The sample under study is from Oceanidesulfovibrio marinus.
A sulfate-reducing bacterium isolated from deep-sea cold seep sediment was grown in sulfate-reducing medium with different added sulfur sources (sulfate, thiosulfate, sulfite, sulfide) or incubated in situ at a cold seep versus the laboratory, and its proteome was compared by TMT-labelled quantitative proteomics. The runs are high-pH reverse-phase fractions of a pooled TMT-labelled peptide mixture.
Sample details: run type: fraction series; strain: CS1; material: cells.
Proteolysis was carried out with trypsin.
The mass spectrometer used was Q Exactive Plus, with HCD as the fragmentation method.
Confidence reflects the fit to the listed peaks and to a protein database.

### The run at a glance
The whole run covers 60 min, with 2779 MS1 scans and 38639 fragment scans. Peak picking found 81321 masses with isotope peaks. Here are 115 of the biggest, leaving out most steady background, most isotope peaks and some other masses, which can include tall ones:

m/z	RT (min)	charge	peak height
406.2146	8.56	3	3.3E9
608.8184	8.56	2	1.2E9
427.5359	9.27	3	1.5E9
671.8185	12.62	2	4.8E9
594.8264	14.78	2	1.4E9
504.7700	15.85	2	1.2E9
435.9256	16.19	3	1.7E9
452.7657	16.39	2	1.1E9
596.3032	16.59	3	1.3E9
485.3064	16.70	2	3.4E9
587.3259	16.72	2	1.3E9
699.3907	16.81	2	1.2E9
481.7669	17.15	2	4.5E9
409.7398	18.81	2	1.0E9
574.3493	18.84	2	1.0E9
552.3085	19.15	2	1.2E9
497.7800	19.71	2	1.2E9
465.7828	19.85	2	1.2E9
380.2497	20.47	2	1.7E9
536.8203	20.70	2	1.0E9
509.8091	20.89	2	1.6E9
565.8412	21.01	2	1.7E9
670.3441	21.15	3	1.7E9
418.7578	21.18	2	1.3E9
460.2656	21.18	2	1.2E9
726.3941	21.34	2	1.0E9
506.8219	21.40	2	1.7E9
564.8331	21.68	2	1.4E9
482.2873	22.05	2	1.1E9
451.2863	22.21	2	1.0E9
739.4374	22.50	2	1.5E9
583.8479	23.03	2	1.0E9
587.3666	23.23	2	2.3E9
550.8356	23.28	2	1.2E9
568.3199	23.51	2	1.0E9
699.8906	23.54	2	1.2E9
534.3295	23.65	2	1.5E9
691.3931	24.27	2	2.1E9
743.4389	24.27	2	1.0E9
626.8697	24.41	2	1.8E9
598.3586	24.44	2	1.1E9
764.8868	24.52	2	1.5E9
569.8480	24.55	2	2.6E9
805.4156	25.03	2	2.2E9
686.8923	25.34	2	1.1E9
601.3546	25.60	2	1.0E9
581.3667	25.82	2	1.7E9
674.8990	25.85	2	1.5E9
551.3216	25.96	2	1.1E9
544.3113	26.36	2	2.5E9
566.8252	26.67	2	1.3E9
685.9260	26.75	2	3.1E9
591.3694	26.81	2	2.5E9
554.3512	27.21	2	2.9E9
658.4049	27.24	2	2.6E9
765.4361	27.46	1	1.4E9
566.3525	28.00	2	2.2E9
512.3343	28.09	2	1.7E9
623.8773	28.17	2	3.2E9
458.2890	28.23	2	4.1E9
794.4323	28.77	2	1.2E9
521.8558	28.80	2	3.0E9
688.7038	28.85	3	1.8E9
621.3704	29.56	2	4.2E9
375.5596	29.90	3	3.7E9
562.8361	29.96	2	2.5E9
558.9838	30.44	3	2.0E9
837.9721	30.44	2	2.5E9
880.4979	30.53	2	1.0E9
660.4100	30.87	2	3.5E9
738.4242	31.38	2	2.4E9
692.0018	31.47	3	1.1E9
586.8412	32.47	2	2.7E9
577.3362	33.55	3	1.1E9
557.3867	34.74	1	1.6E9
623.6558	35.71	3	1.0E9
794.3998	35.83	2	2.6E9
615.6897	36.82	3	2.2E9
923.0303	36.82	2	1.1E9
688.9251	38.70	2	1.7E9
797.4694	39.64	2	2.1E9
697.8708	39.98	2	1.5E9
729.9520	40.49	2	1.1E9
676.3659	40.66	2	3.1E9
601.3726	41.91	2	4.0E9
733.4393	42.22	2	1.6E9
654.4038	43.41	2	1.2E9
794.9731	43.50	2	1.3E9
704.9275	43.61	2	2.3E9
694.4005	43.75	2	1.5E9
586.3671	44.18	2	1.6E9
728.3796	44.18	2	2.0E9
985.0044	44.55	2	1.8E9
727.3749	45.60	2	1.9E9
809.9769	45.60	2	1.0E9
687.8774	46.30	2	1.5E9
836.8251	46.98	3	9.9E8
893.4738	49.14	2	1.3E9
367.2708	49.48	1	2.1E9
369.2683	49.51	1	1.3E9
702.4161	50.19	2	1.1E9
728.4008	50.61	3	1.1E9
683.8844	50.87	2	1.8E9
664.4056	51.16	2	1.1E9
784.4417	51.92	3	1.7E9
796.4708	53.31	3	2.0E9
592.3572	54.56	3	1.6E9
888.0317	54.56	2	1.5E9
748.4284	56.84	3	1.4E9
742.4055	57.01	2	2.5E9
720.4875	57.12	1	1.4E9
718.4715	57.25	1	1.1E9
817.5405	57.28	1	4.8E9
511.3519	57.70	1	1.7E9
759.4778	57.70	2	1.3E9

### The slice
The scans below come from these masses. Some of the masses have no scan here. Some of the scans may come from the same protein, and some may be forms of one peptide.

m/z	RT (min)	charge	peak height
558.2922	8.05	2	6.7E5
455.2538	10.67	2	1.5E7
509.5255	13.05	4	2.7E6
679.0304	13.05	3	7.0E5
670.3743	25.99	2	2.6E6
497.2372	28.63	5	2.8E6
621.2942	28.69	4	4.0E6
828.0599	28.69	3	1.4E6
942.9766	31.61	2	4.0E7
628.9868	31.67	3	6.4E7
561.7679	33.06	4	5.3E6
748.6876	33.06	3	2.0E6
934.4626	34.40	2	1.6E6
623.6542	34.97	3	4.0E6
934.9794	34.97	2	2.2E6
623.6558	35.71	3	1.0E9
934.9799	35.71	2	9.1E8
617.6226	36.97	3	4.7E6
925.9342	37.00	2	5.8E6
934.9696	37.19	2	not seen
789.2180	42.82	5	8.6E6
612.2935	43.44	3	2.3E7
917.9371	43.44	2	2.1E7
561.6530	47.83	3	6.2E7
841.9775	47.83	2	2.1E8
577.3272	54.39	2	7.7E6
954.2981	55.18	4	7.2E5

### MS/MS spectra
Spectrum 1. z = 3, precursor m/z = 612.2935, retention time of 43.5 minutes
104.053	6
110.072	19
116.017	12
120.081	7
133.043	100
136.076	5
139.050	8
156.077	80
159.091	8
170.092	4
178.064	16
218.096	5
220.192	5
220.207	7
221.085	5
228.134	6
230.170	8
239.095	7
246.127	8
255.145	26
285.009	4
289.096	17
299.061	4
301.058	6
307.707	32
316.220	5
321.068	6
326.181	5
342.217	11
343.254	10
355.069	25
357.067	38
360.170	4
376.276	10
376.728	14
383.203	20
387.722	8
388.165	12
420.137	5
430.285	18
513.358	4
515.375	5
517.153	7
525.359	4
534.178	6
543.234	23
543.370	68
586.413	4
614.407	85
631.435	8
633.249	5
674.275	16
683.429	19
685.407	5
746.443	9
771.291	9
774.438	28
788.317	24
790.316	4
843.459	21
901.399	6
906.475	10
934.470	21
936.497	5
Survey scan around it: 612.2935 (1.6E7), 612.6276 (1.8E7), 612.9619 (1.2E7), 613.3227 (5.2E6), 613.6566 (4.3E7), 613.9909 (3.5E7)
Interpretation: [+229.1629]-ISLAC[+57.0215]C[+57.0215]LNMC[+57.0215]GAVH
Reliability: 0.99
Peak identities: {"imm(M)": 104.053, "imm(H)": 110.072, "imm(C(cam))": 133.043, "y1": 156.077, "LN internal": 228.134, "whole tag": 230.170, "y2": 255.145, "C[+57.0215]GA internal": 289.096, "C[+57.0215]C[+57.0215] internal": 321.068, "y3": 326.181, "b1": 343.254, "y4": 383.203, "C[+57.0215]LN internal": 388.165, "MC[+57.0215]GA internal": 420.137, "b2": 430.285, "a3": 515.375, "b3-H2O": 525.359, "y5": 543.234, "b3": 543.370, "a4": 586.413, "b4": 614.407, "y6": 674.275, "a5": 746.443, "y7-NH3": 771.291, "b5": 774.438, "y7": 788.317, "y8": 901.399, "a6": 906.475, "b6": 934.470}

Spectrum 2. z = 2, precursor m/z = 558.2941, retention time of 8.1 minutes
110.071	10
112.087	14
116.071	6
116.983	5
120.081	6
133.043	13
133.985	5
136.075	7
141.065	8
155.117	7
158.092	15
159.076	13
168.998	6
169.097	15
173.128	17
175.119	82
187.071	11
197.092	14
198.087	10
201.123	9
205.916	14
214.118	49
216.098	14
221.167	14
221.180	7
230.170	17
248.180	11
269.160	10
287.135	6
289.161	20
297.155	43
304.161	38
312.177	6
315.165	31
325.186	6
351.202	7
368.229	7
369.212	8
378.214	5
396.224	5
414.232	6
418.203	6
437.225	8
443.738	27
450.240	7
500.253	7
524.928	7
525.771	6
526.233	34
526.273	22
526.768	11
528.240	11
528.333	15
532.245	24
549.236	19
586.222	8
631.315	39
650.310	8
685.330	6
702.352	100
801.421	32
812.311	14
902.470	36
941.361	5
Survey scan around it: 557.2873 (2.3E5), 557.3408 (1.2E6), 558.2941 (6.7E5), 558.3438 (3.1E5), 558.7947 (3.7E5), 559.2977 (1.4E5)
Interpretation: VNTVAVNENR
Reliability: 0.99
Peak identities: {"imm(R-NH3)": 112.087, "y1-NH3": 158.092, "TV-CO internal": 173.128, "y1": 175.119, "b2-NH3": 197.092, "NT-H2O internal": 198.087, "TV internal": 201.123, "b2": 214.118, "NT internal": 216.098, "y2": 289.161, "b3-H2O": 297.155, "b3": 315.165, "b4-H2O": 396.224, "b4": 414.232, "y3": 418.203, "y4": 532.245, "y5": 631.315, "y6-NH3": 685.330, "y6": 702.352, "y7": 801.421, "y8": 902.470}

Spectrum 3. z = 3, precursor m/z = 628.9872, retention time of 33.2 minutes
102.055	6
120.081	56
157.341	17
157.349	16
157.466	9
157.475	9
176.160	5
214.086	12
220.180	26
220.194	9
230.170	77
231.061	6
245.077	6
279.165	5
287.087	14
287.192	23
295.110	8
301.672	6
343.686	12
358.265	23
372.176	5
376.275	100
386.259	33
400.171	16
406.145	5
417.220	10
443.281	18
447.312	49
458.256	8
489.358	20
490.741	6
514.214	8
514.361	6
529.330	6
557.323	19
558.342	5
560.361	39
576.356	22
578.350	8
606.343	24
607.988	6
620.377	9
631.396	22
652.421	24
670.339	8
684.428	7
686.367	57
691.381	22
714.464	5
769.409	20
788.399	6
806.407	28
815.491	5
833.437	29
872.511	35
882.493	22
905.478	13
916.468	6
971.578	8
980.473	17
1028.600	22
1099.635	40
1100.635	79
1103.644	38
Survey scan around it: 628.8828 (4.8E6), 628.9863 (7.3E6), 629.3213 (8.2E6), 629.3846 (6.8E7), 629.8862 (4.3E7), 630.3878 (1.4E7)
Interpretation: [+229.1629]-NNVEFM[+15.9949]VDDEAK[+229.1629]
Reliability: 0.99
Peak identities: {"imm(E)": 102.055, "imm(F)": 120.081, "whole tag": 230.170, "y1-H2O": 358.265, "y1": 376.275, "y2": 447.312, "b2": 458.256, "a3": 529.330, "b3": 557.323, "y3-H2O": 558.342, "y3": 576.356, "b4": 686.367, "y4": 691.381, "y5-H2O": 788.399, "y5": 806.407, "b5": 833.437, "y6": 905.478, "b6-CH4SO": 916.468, "b6": 980.473}
Further peaks fit a co-eluting peptide: [+229.1629]-GVGYYIK[+229.1629] (2+), giving b2 386.259, b3 443.281, y2 489.358, b4 606.343, y3 652.421, b5 769.409, y4 815.491, y5 872.511, b6 882.493, y6 971.578

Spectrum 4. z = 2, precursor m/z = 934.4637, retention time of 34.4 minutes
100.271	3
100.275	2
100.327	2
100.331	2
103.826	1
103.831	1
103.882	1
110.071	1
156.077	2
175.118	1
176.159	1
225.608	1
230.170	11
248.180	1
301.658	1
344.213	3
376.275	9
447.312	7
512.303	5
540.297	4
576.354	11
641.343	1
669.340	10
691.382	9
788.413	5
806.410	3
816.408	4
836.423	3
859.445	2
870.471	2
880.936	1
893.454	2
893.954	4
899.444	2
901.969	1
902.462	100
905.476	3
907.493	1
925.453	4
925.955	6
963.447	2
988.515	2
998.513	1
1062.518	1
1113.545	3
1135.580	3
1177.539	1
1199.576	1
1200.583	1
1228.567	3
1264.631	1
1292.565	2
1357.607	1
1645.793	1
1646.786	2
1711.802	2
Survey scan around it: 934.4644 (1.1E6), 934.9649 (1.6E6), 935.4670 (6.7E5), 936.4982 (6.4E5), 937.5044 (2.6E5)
Compared with scan 3, this peptide measures about 17.03 Da lighter. Recurring here: that scan's y1, y2, y3, y4, y5 and y6. Moved by the same mass: scan 3's b3 to 540.297, b4 to 669.340, b5 to 816.408, b6 to 963.447.
Interpretation: [+229.1629]-NN[-17.0265]VEFM[+15.9949]VDDEAK[+229.1629]
Reliability: 0.70
Peak identities: {"whole tag": 230.170, "b1": 344.213, "y1": 376.275, "y2": 447.312, "a3": 512.303, "b3": 540.297, "y3": 576.354, "a4": 641.343, "b4": 669.340, "y4": 691.382, "a5": 788.413, "y5": 806.410, "b5": 816.408, "b6-CH4SO": 899.444, "precursor-CH4SO++": 902.462, "y6": 905.476, "precursor-H2O++": 925.453, "precursor-NH3++": 925.955, "b6": 963.447, "y7-CH4SO": 988.515, "b7-CH4SO": 998.513, "b7": 1062.518, "b8-CH4SO": 1113.545, "y8-CH4SO": 1135.580, "b8": 1177.539, "y8": 1199.576, "y8 isotope": 1200.583, "b9-CH4SO": 1228.567, "y9-CH4SO": 1264.631, "b9": 1292.565, "b10-CH4SO": 1357.607}

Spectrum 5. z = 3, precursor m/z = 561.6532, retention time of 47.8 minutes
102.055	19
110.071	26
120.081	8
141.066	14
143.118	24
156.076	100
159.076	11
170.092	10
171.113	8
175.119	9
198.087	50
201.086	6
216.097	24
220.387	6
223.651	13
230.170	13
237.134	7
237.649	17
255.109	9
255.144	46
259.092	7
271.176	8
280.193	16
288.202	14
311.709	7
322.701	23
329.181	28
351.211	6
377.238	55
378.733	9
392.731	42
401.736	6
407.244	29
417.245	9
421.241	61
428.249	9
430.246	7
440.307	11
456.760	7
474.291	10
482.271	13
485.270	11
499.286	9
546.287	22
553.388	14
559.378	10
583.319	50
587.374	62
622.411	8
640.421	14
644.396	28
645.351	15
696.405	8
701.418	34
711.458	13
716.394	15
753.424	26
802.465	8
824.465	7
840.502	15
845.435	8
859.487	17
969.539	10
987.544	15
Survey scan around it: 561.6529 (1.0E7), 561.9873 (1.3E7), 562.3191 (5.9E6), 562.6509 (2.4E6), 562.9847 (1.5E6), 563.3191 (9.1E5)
Interpretation: [+229.1629]-FPIGGTGAGITNIVH
Reliability: 0.99
Peak identities: {"imm(H)": 110.071, "imm(F)": 120.081, "GT-H2O internal": 141.066, "IG-CO internal": 143.118, "y1": 156.076, "GT internal": 159.076, "IG internal": 171.113, "TN-H2O internal": 198.087, "TN internal": 216.097, "whole tag": 230.170, "y2-H2O": 237.134, "y2": 255.144, "ITN internal": 329.181, "b1": 377.238, "TNIV internal": 428.249, "b2": 474.291, "y4": 482.271, "a3": 559.378, "y5": 583.319, "b3": 587.374, "b4": 644.396, "y14-NH3++": 645.351, "y6": 696.405, "b5": 701.418, "y7": 753.424, "b6": 802.465, "y8": 824.465, "b7": 859.487, "b9-H2O": 969.539, "b9": 987.544}

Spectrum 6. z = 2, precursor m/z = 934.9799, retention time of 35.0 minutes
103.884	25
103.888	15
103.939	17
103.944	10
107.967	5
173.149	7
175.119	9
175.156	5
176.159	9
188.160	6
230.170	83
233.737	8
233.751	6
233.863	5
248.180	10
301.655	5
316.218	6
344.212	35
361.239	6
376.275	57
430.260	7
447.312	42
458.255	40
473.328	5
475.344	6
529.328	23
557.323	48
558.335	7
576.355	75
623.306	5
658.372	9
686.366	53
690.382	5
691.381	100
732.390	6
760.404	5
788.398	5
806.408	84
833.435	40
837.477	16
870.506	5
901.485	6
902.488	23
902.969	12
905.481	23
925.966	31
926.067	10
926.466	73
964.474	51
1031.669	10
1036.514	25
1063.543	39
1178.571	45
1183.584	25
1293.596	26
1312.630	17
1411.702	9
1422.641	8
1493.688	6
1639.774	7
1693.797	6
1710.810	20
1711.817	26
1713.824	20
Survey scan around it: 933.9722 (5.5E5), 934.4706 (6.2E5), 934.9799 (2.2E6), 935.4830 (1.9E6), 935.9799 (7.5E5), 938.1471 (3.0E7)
Compared with scan 3, the neutral mass is about 15.99 Da lighter. Shared peaks include that scan's b4, b5, y1, y2, y3, y4, y5 and y6. Moved by the same mass: scan 3's b6 to 964.474.
Interpretation: [+229.1629]-NNVEFMVDDEAK[+229.1629]
Reliability: 0.99
Peak identities: {"whole tag": 230.170, "a1": 316.218, "b1": 344.212, "y1": 376.275, "a2": 430.260, "y2": 447.312, "b2": 458.255, "a3": 529.328, "b3": 557.323, "y3": 576.355, "a4": 658.372, "b4": 686.366, "y4": 691.381, "y5-H2O": 788.398, "y5": 806.408, "b5": 833.435, "y6": 905.481, "precursor-H2O++": 925.966, "precursor-NH3++": 926.466, "b6": 964.474, "y7": 1036.514, "b7": 1063.543, "b8": 1178.571, "y8": 1183.584, "b9": 1293.596, "y9": 1312.630, "y10": 1411.702, "b10": 1422.641, "b11": 1493.688}

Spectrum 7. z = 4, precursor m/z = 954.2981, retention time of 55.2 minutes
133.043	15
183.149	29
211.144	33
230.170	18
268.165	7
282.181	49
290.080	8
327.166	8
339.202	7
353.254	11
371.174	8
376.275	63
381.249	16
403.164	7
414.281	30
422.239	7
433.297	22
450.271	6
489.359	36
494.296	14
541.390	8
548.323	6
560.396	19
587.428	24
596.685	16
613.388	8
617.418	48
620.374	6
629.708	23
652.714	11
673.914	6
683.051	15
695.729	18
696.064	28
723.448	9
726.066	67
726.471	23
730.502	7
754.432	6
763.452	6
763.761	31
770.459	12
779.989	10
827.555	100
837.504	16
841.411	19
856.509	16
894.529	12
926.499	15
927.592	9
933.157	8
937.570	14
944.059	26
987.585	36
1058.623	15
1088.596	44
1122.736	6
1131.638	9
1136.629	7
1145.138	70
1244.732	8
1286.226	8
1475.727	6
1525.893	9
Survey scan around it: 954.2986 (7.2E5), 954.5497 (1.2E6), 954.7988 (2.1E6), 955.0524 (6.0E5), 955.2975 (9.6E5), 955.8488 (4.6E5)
Interpretation: [+229.1629]-K[+229.1629]PPIIDHSVLDNVC[+57.0215]EIPLAVSAC[+57.0215]PLGAIK[+229.1629]
Reliability: 0.99
Peak identities: {"imm(C(cam))": 133.043, "PI-CO internal": 183.149, "PI internal": 211.144, "whole tag": 230.170, "PLG internal": 268.165, "PLA internal": 282.181, "C[+57.0215]E internal": 290.080, "PLGA internal": 339.202, "C[+57.0215]PL internal": 371.174, "y1": 376.275, "PLAV internal": 381.249, "C[+57.0215]EI internal": 403.164, "y6++": 414.281, "y2": 489.359, "y7++": 494.296, "y3": 560.396, "b1": 587.428, "b12+++": 596.685, "y4": 617.418, "b13+++": 629.708, "b8++": 673.914, "b14+++": 683.051, "b9++": 723.448, "b15+++": 726.066, "y5": 730.502, "y13++": 763.452, "b16+++": 763.761, "b10++": 779.989, "y6": 827.555, "b11++": 837.504, "b12++": 894.529, "b13++": 944.059, "y7": 987.585, "y8": 1058.623, "b15++": 1088.596, "b6": 1122.736, "b16-NH3++": 1136.629, "b16++": 1145.138, "y10": 1244.732, "y13": 1525.893}

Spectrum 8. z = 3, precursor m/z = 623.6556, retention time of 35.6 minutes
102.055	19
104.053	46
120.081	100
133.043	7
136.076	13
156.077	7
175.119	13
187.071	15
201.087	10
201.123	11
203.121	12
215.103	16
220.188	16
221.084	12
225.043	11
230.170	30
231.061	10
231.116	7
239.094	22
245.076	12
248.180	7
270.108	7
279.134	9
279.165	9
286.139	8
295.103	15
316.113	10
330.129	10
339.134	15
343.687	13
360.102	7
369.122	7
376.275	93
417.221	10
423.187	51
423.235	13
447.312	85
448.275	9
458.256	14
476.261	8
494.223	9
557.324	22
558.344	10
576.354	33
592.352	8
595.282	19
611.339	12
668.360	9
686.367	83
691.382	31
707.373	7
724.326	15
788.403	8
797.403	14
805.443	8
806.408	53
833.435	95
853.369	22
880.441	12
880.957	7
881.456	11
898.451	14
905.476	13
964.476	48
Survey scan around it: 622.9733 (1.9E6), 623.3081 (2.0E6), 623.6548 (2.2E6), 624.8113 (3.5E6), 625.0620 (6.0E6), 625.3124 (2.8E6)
Same neutral mass as scan 6, in a different charge state. The peaks in common include scan 6's b5, b6, y1, y2, y3, y4, y5 and y6.
Interpretation: [+229.1629]-NNVEFMVDDEAK[+229.1629]
Reliability: 0.99
Peak identities: {"imm(E)": 102.055, "imm(M)": 104.053, "imm(F)": 120.081, "EA internal": 201.087, "MV-CO internal": 203.121, "VD internal": 215.103, "whole tag": 230.170, "DD internal": 231.061, "MV internal": 231.116, "DE internal": 245.076, "DEA internal": 316.113, "VDD internal": 330.129, "DDE internal": 360.102, "y1": 376.275, "y2": 447.312, "b2": 458.256, "b3": 557.324, "y3-H2O": 558.344, "y3": 576.354, "b4-H2O": 668.360, "b4": 686.367, "y4": 691.382, "y5-H2O": 788.403, "a5": 805.443, "y5": 806.408, "b5": 833.435, "y6": 905.476, "b6": 964.476}

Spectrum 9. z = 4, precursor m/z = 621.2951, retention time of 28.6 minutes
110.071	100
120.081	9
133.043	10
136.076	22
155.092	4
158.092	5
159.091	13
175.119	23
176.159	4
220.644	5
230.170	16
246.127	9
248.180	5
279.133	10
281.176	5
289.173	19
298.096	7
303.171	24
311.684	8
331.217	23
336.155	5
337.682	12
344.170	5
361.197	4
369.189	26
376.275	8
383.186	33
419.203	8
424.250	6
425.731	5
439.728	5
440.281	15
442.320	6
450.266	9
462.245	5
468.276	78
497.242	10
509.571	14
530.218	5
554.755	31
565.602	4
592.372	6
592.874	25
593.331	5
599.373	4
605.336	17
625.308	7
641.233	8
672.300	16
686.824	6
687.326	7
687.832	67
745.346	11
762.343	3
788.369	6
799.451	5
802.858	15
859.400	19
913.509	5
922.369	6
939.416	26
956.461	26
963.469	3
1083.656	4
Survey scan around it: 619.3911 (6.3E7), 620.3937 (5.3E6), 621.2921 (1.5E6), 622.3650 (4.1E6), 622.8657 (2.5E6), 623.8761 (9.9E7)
Interpretation: [+229.1629]-THHC[+57.0215]IDDFRDPAYYTWR
Reliability: 0.99
Peak identities: {"imm(H)": 110.071, "imm(F)": 120.081, "imm(C(cam))": 133.043, "imm(Y)": 136.076, "y1-NH3": 158.092, "imm(W)": 159.091, "y1": 175.119, "whole tag": 230.170, "HC[+57.0215] internal": 298.096, "b3++": 303.171, "b1": 331.217, "y2-NH3": 344.170, "y2": 361.197, "RDP internal": 369.189, "b4++": 383.186, "DFR internal": 419.203, "b5++": 439.728, "a2": 440.281, "b2-H2O": 450.266, "y3": 462.245, "b2": 468.276, "b6++": 497.242, "b10+++": 509.571, "b7++": 554.755, "b12+++": 565.602, "b3": 605.336, "y4": 625.308, "y15+++": 672.300, "y10++": 687.832, "y11++": 745.346, "y5": 788.369, "y12++": 802.858, "y6": 859.400, "y14++": 939.416, "y7": 956.461}

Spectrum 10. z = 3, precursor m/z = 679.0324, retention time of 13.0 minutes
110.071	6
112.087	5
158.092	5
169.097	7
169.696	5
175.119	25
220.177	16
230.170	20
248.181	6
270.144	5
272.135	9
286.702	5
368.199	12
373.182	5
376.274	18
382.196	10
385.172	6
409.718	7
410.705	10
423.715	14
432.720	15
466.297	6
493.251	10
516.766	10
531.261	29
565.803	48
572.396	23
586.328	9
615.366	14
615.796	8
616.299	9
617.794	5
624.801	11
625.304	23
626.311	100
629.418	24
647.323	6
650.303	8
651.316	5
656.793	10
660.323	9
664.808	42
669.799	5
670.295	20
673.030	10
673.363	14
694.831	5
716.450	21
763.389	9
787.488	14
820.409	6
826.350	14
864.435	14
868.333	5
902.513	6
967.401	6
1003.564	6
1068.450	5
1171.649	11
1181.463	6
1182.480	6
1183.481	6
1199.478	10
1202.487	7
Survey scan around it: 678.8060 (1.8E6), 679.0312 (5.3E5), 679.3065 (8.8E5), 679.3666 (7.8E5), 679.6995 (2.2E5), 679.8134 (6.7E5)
Interpretation: [+229.1629]-VHC[+57.0215]HTPATDASGPVK[+229.1629]
Reliability: 0.99
Peak identities: {"imm(H)": 110.071, "whole tag": 230.170, "TPA internal": 270.144, "y3++": 286.702, "y1": 376.274, "b4++": 382.196, "PATD internal": 385.172, "b5-H2O++": 423.715, "b5++": 432.720, "b2": 466.297, "b7++": 516.766, "y3": 572.396, "y10++": 586.328, "b9-H2O++": 615.796, "b9-H2O++ isotope": 616.299, "b9++": 624.801, "y4": 629.418, "b10-H2O++": 651.316, "b10++": 660.323, "precursor-H2O+++": 673.030, "precursor-H2O+++ isotope": 673.363, "b11-H2O++": 694.831, "y5": 716.450, "b4": 763.389, "y6": 787.488, "b5": 864.435, "y7": 902.513, "y8": 1003.564, "y10": 1171.649}

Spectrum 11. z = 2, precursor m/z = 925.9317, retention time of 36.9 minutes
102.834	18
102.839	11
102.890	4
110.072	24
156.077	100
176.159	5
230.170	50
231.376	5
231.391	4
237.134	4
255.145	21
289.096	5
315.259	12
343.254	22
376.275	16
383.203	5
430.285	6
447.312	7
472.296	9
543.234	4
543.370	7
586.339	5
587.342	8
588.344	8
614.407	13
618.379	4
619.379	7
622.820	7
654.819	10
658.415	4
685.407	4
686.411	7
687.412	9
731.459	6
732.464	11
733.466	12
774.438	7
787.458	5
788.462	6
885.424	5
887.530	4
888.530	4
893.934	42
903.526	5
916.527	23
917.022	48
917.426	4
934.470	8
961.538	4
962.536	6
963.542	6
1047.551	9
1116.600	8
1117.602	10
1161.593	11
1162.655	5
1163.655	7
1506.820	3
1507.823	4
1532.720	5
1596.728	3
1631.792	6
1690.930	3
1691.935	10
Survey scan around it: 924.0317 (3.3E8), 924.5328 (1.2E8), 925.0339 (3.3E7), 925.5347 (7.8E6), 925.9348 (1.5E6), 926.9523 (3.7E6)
Compared with scan 1, this peptide measures about 15.99 Da heavier. The peaks in common include that scan's b3, b4, b5, b6, y1, y2, y4 and y5.
Interpretation: [+229.1629]-ISLAC[+57.0215]C[+57.0215]LNM[+15.9949]C[+57.0215]GAVH
Reliability: 0.99
Peak identities: {"imm(H)": 110.072, "y1": 156.077, "whole tag": 230.170, "y2-H2O": 237.134, "y2": 255.145, "C[+57.0215]GA internal": 289.096, "a1": 315.259, "b1": 343.254, "y4": 383.203, "b2": 430.285, "y5": 543.234, "b3": 543.370, "b4": 614.407, "b5": 774.438, "precursor-CH4SO++": 893.934, "precursor-NH3++": 917.426, "b6": 934.470, "b7": 1047.551, "b8": 1161.593, "b12-CH4SO": 1532.720, "b12": 1596.728, "b13-CH4SO": 1631.792}

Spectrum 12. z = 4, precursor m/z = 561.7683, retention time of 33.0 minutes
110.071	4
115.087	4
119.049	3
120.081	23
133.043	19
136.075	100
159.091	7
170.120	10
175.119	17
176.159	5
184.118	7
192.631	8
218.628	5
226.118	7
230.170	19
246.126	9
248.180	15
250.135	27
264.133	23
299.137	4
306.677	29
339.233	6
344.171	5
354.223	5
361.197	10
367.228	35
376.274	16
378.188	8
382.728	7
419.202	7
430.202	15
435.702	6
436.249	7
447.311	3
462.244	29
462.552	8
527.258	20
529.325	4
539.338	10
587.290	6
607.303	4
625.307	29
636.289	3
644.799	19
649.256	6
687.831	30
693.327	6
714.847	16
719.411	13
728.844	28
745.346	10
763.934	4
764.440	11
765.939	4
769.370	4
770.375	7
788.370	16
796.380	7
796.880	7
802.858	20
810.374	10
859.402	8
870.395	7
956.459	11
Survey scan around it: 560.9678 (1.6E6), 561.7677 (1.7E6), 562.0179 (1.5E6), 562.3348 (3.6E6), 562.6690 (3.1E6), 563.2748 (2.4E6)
Relative to scan 9, the neutral mass is about 238.11 Da lighter. The peaks in common include that scan's y3, y4, y5, y6, y7, y10++, y11++ and y12++. Shifted by that mass, divided by the ion's charge: that scan's b3 to 367.228 (b1 here), b3++ to 184.118 (b1++ here), b4++ to 264.133 (b2++ here), b6++ to 378.188 (b4++ here), b7++ to 435.702 (b5++ here).
Interpretation: [+229.1629]-HC[+57.0215]IDDFRDPAYYTWR
Reliability: 0.99
Peak identities: {"imm(H)": 110.071, "imm(F)": 120.081, "imm(C(cam))": 133.043, "imm(Y)": 136.075, "imm(W)": 159.091, "y1": 175.119, "b1++": 184.118, "whole tag": 230.170, "b2++": 264.133, "a1": 339.233, "y2-NH3": 344.171, "y2": 361.197, "b1": 367.228, "b4++": 378.188, "DFR internal": 419.202, "y13++++": 430.202, "b5++": 435.702, "y3": 462.244, "b9+++": 462.552, "b2": 527.258, "b7++": 587.290, "y4-H2O": 607.303, "y4": 625.307, "b8-NH3++": 636.289, "b8++": 644.799, "y10++": 687.831, "b9++": 693.327, "b10++": 728.844, "y11++": 745.346, "y5": 788.370, "y12++": 802.858, "b11++": 810.374, "y6": 859.402, "b5": 870.395, "y7": 956.459}

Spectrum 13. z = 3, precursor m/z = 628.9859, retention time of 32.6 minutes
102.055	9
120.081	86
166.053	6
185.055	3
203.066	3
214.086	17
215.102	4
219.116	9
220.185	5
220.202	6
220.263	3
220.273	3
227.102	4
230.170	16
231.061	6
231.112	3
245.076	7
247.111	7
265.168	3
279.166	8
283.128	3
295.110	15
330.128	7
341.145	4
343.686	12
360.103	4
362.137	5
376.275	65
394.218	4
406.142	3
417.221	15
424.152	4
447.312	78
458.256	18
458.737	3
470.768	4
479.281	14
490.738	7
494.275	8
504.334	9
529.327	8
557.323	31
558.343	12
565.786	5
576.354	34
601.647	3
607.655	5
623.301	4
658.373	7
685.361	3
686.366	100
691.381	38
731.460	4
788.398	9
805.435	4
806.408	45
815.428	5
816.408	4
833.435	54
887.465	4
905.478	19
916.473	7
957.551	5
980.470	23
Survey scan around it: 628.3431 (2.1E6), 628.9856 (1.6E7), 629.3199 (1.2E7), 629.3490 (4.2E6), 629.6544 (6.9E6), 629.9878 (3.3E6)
Same precursor as scan 3. The peaks in common include scan 3's b5, b6, y1, y2, y3, y4, y5 and y6.
Interpretation: [+229.1629]-NNVEFM[+15.9949]VDDEAK[+229.1629]
Reliability: 0.99
Peak identities: {"imm(E)": 102.055, "imm(F)": 120.081, "DD-CO internal": 203.066, "VD internal": 215.102, "M[+15.9949]V-CO internal": 219.116, "whole tag": 230.170, "DD internal": 231.061, "DE internal": 245.076, "M[+15.9949]V internal": 247.111, "FM[+15.9949] internal": 295.110, "VDD internal": 330.128, "DDE internal": 360.103, "M[+15.9949]VD internal": 362.137, "y1": 376.275, "EFM[+15.9949]-H2O internal": 406.142, "EFM[+15.9949] internal": 424.152, "y2": 447.312, "b2": 458.256, "a3": 529.327, "b3": 557.323, "y3-H2O": 558.343, "y3": 576.354, "precursor-CH4SO+++": 607.655, "a4": 658.373, "b4": 686.366, "y4": 691.381, "y5-H2O": 788.398, "a5": 805.435, "y5": 806.408, "b5-H2O": 815.428, "b5-NH3": 816.408, "b5": 833.435, "y6-H2O": 887.465, "y6": 905.478, "b6-CH4SO": 916.473, "b6": 980.470}

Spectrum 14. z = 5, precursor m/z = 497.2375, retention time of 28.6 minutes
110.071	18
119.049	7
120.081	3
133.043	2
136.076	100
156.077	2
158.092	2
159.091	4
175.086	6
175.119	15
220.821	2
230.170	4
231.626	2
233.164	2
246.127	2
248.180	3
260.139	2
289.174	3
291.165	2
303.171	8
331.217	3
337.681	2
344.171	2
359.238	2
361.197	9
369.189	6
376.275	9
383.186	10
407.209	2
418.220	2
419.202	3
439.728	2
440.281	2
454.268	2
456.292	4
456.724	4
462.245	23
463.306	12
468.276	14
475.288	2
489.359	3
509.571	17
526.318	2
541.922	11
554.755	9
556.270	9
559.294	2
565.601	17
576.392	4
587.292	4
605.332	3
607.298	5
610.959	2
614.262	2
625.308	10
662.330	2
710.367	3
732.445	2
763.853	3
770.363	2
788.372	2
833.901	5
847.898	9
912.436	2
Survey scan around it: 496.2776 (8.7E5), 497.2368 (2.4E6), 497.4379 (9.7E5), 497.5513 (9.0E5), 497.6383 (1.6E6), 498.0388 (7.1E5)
Same neutral mass as scan 9, at another charge and at about the same time. Shared peaks include scan 9's b7++, b10+++, b12+++, y1, y2, y3, y4 and y5.
Interpretation: [+229.1629]-THHC[+57.0215]IDDFRDPAYYTWR
Reliability: 0.99
Peak identities: {"imm(H)": 110.071, "imm(F)": 120.081, "imm(C(cam))": 133.043, "imm(Y)": 136.076, "y1-NH3": 158.092, "imm(W)": 159.091, "y1": 175.119, "whole tag": 230.170, "y3++": 231.626, "b3++": 303.171, "b1": 331.217, "y2-NH3": 344.171, "y2": 361.197, "RDP internal": 369.189, "b4++": 383.186, "DFR internal": 419.202, "b5++": 439.728, "a2": 440.281, "y3": 462.245, "b2": 468.276, "b10+++": 509.571, "b11+++": 541.922, "b7++": 554.755, "b12+++": 565.601, "b3": 605.332, "y4-H2O": 607.298, "YYTW internal": 614.262, "y4": 625.308, "b10++": 763.853, "y5-H2O": 770.363, "y5": 788.372, "b12++": 847.898}

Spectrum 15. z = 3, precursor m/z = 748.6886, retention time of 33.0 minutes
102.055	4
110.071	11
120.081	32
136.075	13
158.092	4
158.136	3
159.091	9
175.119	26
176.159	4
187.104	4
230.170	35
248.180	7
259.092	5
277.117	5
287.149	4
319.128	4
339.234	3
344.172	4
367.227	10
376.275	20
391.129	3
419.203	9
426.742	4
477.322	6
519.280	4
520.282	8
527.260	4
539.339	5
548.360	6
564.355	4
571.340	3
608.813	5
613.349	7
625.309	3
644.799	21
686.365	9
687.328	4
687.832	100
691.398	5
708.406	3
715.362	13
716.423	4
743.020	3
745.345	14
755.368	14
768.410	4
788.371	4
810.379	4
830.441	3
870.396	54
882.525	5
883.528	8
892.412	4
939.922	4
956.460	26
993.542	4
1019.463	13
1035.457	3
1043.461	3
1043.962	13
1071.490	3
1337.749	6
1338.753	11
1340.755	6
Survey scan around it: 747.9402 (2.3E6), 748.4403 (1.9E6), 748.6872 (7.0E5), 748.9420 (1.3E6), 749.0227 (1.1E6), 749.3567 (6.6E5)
Same neutral mass as scan 12, in a different charge state and at about the same time. Recurring here: that scan's b8++, b11++, y1, y4, y5, y7, y10++ and y11++.
Interpretation: [+229.1629]-HC[+57.0215]IDDFRDPAYYTWR
Reliability: 0.99
Peak identities: {"imm(H)": 110.071, "imm(F)": 120.081, "imm(Y)": 136.075, "y1-NH3": 158.092, "imm(W)": 159.091, "y1": 175.119, "whole tag": 230.170, "a1": 339.234, "y2-NH3": 344.172, "b1": 367.227, "DFR internal": 419.203, "b2": 527.260, "y4": 625.309, "b8++": 644.799, "y10++": 687.832, "y11++": 745.345, "b4": 755.368, "y5": 788.371, "b11++": 810.379, "b5": 870.396, "y7": 956.460, "y8": 1071.490}

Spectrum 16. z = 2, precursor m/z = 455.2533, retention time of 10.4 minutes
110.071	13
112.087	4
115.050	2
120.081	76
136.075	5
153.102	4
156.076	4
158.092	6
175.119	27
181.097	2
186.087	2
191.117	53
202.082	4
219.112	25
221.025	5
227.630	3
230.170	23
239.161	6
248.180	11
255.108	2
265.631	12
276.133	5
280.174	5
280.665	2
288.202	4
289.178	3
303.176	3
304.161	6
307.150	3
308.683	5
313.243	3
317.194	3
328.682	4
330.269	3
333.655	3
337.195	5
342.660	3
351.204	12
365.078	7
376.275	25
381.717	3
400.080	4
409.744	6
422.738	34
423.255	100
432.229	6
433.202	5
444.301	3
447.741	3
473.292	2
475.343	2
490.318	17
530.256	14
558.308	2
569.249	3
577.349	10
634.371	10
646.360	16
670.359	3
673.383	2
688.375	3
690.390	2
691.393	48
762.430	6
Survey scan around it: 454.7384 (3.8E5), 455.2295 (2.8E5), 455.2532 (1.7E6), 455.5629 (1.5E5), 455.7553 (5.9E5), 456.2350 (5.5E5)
Interpretation: FAGGSNK[+229.1629]
Reliability: 0.99
Peak identities: {"GG internal": 115.050, "imm(F)": 120.081, "AGG internal": 186.087, "a2": 191.117, "SN internal": 202.082, "b2": 219.112, "whole tag": 230.170, "b3": 276.133, "y4-H2O++": 308.683, "y5-H2O++": 337.195, "y1": 376.275, "y6++": 381.717, "y2-NH3": 473.292, "y2": 490.318, "y3": 577.349, "y4": 634.371, "y5-H2O": 673.383, "y5": 691.393, "y6": 762.430}

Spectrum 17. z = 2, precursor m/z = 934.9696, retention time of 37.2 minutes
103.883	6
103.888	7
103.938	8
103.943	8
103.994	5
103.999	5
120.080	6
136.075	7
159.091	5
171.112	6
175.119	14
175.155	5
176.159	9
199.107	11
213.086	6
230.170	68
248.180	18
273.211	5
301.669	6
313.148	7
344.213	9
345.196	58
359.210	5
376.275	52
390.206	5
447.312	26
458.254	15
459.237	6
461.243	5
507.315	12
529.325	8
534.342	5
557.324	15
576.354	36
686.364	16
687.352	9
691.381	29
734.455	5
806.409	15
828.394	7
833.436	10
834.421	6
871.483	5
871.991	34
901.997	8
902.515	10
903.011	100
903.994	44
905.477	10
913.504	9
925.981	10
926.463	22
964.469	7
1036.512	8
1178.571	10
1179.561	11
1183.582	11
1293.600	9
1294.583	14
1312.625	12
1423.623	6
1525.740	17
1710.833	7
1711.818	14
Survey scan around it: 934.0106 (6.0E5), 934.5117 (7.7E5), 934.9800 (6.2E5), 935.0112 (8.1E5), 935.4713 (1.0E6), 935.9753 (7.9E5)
Same neutral mass as scan 8, at another charge, but 2 min later. The peaks in common include that scan's b5, b6, y1, y2, y3, y4, y5 and y6.
Interpretation: [+229.1629]-NNVEFMVDDEAK[+229.1629]
Reliability: 0.90
Peak identities: {"imm(F)": 120.080, "whole tag": 230.170, "b1": 344.213, "y1": 376.275, "y2": 447.312, "b2": 458.254, "a3": 529.325, "b3": 557.324, "y3": 576.354, "b4": 686.364, "y4": 691.381, "y5": 806.409, "b5": 833.436, "y6": 905.477, "precursor-H2O++": 925.981, "precursor-NH3++": 926.463, "b6": 964.469, "y7": 1036.512, "b8": 1178.571, "y8": 1183.582, "b9": 1293.600, "y9": 1312.625, "y11": 1525.740}

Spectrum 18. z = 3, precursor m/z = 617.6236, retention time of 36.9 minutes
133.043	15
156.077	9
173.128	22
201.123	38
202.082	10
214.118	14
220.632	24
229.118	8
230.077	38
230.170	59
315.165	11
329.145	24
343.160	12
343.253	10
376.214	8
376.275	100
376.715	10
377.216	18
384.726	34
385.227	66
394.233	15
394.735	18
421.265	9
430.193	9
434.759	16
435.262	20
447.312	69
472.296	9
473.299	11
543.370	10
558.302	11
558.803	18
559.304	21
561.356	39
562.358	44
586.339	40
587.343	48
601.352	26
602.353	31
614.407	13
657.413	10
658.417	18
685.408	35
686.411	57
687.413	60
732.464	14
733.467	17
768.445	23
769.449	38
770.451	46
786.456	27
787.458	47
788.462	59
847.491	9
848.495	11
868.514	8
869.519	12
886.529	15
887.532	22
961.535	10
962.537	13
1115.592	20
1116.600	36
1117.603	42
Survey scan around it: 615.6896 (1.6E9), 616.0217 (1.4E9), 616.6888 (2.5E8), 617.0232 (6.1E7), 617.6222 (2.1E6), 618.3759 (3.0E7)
Interpretation: no peptide assigned

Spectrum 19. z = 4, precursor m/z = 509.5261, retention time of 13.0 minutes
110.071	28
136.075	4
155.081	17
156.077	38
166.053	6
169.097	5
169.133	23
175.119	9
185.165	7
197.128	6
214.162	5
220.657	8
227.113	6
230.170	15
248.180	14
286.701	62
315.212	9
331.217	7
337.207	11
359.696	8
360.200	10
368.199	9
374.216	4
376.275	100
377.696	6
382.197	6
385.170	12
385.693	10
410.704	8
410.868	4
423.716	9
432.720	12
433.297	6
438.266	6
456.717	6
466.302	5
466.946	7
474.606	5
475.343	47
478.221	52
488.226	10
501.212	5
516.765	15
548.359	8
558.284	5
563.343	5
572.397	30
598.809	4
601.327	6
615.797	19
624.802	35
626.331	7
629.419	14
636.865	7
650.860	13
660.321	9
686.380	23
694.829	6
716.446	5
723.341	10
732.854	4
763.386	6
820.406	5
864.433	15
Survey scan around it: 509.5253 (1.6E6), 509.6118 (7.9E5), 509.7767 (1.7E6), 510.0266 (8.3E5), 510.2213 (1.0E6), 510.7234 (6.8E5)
Same neutral mass as scan 10, in a different charge state and at about the same time. Recurring here: scan 10's b7++, b9++, b10++, y1, y3, y3++, y4 and y5.
Interpretation: [+229.1629]-VHC[+57.0215]HTPATDASGPVK[+229.1629]
Reliability: 0.99
Peak identities: {"imm(H)": 110.071, "GP internal": 155.081, "PA internal": 169.097, "PV-CO internal": 169.133, "PV internal": 197.128, "whole tag": 230.170, "y3++": 286.701, "y4++": 315.212, "y1": 376.275, "b4++": 382.197, "PATD internal": 385.170, "b5-H2O++": 423.716, "b5++": 432.720, "y2": 475.343, "b7++": 516.765, "b8-H2O++": 558.284, "y3": 572.397, "b9-H2O++": 615.797, "b9++": 624.802, "b3": 626.331, "y4": 629.419, "b10++": 660.321, "b11-H2O++": 694.829, "y5": 716.446, "b12-H2O++": 723.341, "b4": 763.386, "b5": 864.433}

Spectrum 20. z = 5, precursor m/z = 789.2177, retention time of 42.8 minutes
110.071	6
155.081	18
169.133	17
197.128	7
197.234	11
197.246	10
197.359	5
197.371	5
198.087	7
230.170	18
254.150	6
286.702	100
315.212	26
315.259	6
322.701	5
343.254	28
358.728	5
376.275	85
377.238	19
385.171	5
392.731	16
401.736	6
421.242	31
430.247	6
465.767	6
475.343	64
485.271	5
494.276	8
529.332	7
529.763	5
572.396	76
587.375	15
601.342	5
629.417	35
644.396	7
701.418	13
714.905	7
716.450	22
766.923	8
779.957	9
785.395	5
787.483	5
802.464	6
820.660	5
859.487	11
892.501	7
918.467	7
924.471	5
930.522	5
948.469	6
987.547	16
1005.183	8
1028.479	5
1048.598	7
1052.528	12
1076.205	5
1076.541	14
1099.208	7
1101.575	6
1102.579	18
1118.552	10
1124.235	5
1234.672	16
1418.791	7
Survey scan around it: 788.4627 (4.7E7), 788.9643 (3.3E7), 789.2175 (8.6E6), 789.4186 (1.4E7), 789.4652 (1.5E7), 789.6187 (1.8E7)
Compared with scan 10, this peptide measures about 1906.98 Da heavier. The peaks in common include scan 10's y1, y3, y3++, y4, y5 and y6.
Interpretation: [+229.1629]-FPIGGTGAGITNIVHTQGWVHC[+57.0215]HTPATDASGPVK[+229.1629]
Reliability: 0.90
Peak identities: {"imm(H)": 110.071, "GP internal": 155.081, "PV-CO internal": 169.133, "PV internal": 197.128, "whole tag": 230.170, "GPV internal": 254.150, "y3++": 286.702, "y4++": 315.212, "y5++": 358.728, "y1": 376.275, "b1": 377.238, "PATD internal": 385.171, "y2": 475.343, "y3": 572.396, "b3": 587.375, "y4": 629.417, "b4": 644.396, "b5": 701.418, "y5": 716.450, "y13++": 785.395, "y6": 787.483, "b6": 802.464, "b7": 859.487, "b24+++": 924.471, "b8": 930.522, "b9": 987.547, "b28+++": 1052.528, "b29+++": 1076.205, "b29+++ isotope": 1076.541}

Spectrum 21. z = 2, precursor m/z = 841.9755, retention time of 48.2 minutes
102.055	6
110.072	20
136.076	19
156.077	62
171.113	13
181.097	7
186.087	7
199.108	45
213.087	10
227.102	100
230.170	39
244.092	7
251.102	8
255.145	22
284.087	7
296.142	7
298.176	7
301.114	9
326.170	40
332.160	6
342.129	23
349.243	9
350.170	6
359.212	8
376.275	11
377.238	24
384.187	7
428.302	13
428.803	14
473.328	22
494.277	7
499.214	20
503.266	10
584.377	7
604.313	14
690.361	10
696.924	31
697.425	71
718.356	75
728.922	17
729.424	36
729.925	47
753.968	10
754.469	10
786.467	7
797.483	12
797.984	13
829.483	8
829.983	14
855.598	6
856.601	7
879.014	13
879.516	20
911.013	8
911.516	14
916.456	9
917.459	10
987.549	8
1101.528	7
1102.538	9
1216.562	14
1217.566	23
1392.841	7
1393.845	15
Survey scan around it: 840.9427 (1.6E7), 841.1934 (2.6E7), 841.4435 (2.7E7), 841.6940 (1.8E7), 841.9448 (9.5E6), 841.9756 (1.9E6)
Same neutral mass as scan 5, in a different charge state and at about the same time. Shared peaks include that scan's b1, b9, y1 and y2.
Interpretation: [+229.1629]-FPIGGTGAGITNIVH
Reliability: 0.55
Peak identities: {"imm(H)": 110.072, "y1": 156.077, "whole tag": 230.170, "y2": 255.145, "a1": 349.243, "b1": 377.238, "b9": 987.549}

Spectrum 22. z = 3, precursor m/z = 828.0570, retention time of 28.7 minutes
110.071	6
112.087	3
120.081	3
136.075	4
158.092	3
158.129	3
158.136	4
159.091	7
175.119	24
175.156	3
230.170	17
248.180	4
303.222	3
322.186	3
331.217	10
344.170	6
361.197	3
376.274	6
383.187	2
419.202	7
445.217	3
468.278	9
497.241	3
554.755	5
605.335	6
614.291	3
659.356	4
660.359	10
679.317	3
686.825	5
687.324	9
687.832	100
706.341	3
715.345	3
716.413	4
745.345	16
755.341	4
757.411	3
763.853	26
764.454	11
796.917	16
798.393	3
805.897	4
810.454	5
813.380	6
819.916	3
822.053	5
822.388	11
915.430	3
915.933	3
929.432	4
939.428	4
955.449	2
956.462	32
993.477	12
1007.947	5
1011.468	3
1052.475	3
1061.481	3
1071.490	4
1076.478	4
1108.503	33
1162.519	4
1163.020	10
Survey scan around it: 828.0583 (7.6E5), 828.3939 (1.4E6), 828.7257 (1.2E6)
The same neutral mass as scan 14, in a different charge state and at about the same time. The peaks in common include that scan's b1, b2, b3, b4++, b7++, b10++, y1 and y2.
Interpretation: [+229.1629]-THHC[+57.0215]IDDFRDPAYYTWR
Reliability: 0.99
Peak identities: {"imm(H)": 110.071, "imm(R-NH3)": 112.087, "imm(F)": 120.081, "imm(Y)": 136.075, "y1-NH3": 158.092, "imm(W)": 159.091, "y1": 175.119, "whole tag": 230.170, "a1": 303.222, "b1": 331.217, "y2-NH3": 344.170, "y2": 361.197, "b4++": 383.187, "DFR internal": 419.202, "y3-NH3": 445.217, "b2": 468.278, "b6++": 497.241, "b7++": 554.755, "b3": 605.335, "y10-NH3++": 679.317, "y10++": 687.832, "b9++": 706.341, "y11++": 745.345, "b10-NH3++": 755.341, "b10++": 763.853, "precursor-H2O+++": 822.053, "precursor-NH3+++": 822.388, "b13++": 929.432, "y7": 956.462, "b6": 993.477, "y15++": 1007.947, "b15-H2O++": 1052.475, "b15++": 1061.481, "y8": 1071.490, "y16++": 1076.478, "b7": 1108.503}

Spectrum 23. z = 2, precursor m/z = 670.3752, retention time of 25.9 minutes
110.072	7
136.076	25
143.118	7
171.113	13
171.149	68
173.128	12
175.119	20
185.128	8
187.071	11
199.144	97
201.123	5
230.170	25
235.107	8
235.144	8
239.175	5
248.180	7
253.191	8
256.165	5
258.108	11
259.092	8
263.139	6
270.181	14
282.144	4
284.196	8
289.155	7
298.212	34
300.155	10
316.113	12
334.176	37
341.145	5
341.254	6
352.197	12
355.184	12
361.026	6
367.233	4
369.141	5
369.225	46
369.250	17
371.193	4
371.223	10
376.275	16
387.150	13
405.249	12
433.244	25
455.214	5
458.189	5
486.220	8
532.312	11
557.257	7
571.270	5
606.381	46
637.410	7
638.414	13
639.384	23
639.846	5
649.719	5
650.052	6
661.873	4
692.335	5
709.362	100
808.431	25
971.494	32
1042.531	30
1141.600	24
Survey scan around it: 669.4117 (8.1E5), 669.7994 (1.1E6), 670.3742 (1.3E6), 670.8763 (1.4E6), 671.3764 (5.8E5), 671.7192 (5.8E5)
Interpretation: VVVAYVPNEPPR
Reliability: 0.99
Peak identities: {"imm(Y)": 136.076, "VA-CO internal": 143.118, "VA internal": 171.113, "a2": 171.149, "y1": 175.119, "b2": 199.144, "AY internal": 235.107, "YV-CO internal": 235.144, "YV internal": 263.139, "VVA internal": 270.181, "b3": 298.212, "VAY internal": 334.176, "PNE internal": 341.145, "a4": 341.254, "y3-NH3": 352.197, "y6++": 355.184, "y3": 369.225, "b4": 369.250, "VVAY internal": 433.244, "b5": 532.312, "y6-NH3": 692.335, "y6": 709.362, "y7": 808.431, "y8": 971.494, "y9": 1042.531, "y10": 1141.600}

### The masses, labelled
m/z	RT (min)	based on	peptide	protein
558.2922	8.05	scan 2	VNTVAVNENR	dsrB
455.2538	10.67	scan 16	FAGGSNK[+229.1629]	dsrB
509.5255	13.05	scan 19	[+229.1629]-VHC[+57.0215]HTPATDASGPVK[+229.1629]	dsrB
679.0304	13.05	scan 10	[+229.1629]-VHC[+57.0215]HTPATDASGPVK[+229.1629]	dsrB
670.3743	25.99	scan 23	VVVAYVPNEPPR	dsrB
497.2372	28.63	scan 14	[+229.1629]-THHC[+57.0215]IDDFRDPAYYTWR	dsrB
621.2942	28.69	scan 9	[+229.1629]-THHC[+57.0215]IDDFRDPAYYTWR	dsrB
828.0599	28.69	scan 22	[+229.1629]-THHC[+57.0215]IDDFRDPAYYTWR	dsrB
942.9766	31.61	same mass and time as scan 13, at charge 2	[+229.1629]-NNVEFM[+15.9949]VDDEAK[+229.1629]	dsrB
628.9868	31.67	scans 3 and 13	[+229.1629]-NNVEFM[+15.9949]VDDEAK[+229.1629]	dsrB
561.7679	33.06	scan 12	[+229.1629]-HC[+57.0215]IDDFRDPAYYTWR	dsrB
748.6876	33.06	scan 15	[+229.1629]-HC[+57.0215]IDDFRDPAYYTWR	dsrB
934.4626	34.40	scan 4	[+229.1629]-NN[-17.0265]VEFM[+15.9949]VDDEAK[+229.1629] (uncertain)	dsrB, if the peptide is right
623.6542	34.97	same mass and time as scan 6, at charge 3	[+229.1629]-NNVEFMVDDEAK[+229.1629]	dsrB
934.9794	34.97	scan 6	[+229.1629]-NNVEFMVDDEAK[+229.1629]	dsrB
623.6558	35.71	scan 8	[+229.1629]-NNVEFMVDDEAK[+229.1629]	dsrB
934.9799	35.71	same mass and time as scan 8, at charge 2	[+229.1629]-NNVEFMVDDEAK[+229.1629]	dsrB
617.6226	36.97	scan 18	unassigned	-
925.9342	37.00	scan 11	[+229.1629]-ISLAC[+57.0215]C[+57.0215]LNM[+15.9949]C[+57.0215]GAVH	dsrB
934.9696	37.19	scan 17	[+229.1629]-NNVEFMVDDEAK[+229.1629]	dsrB
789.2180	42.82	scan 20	[+229.1629]-FPIGGTGAGITNIVHTQGWVHC[+57.0215]HTPATDASGPVK[+229.1629]	dsrB
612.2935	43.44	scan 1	[+229.1629]-ISLAC[+57.0215]C[+57.0215]LNMC[+57.0215]GAVH	dsrB
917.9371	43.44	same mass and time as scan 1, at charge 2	[+229.1629]-ISLAC[+57.0215]C[+57.0215]LNMC[+57.0215]GAVH	dsrB
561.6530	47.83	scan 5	[+229.1629]-FPIGGTGAGITNIVH	dsrB
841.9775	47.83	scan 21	[+229.1629]-FPIGGTGAGITNIVH (uncertain)	dsrB, if the peptide is right
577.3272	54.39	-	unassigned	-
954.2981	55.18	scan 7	[+229.1629]-K[+229.1629]PPIIDHSVLDNVC[+57.0215]EIPLAVSAC[+57.0215]PLGAIK[+229.1629]	dsrB

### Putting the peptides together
- Scans 1, 2, 3, 5, 6, 7, 8, 9, 10, 11, 12, 13, 14, 15, 16, 17, 19, 20, 22 and 23: 11 peptides of Dissimilatory-type sulfite reductase subunit beta (dsrB, A0A6P1ZKV4). These scans cover residues 99-110, 123-163, 184-197, 209-237, 248-257, 301-312 and 358-374 of its 386 residues. Scans 4 and 21 may belong here too.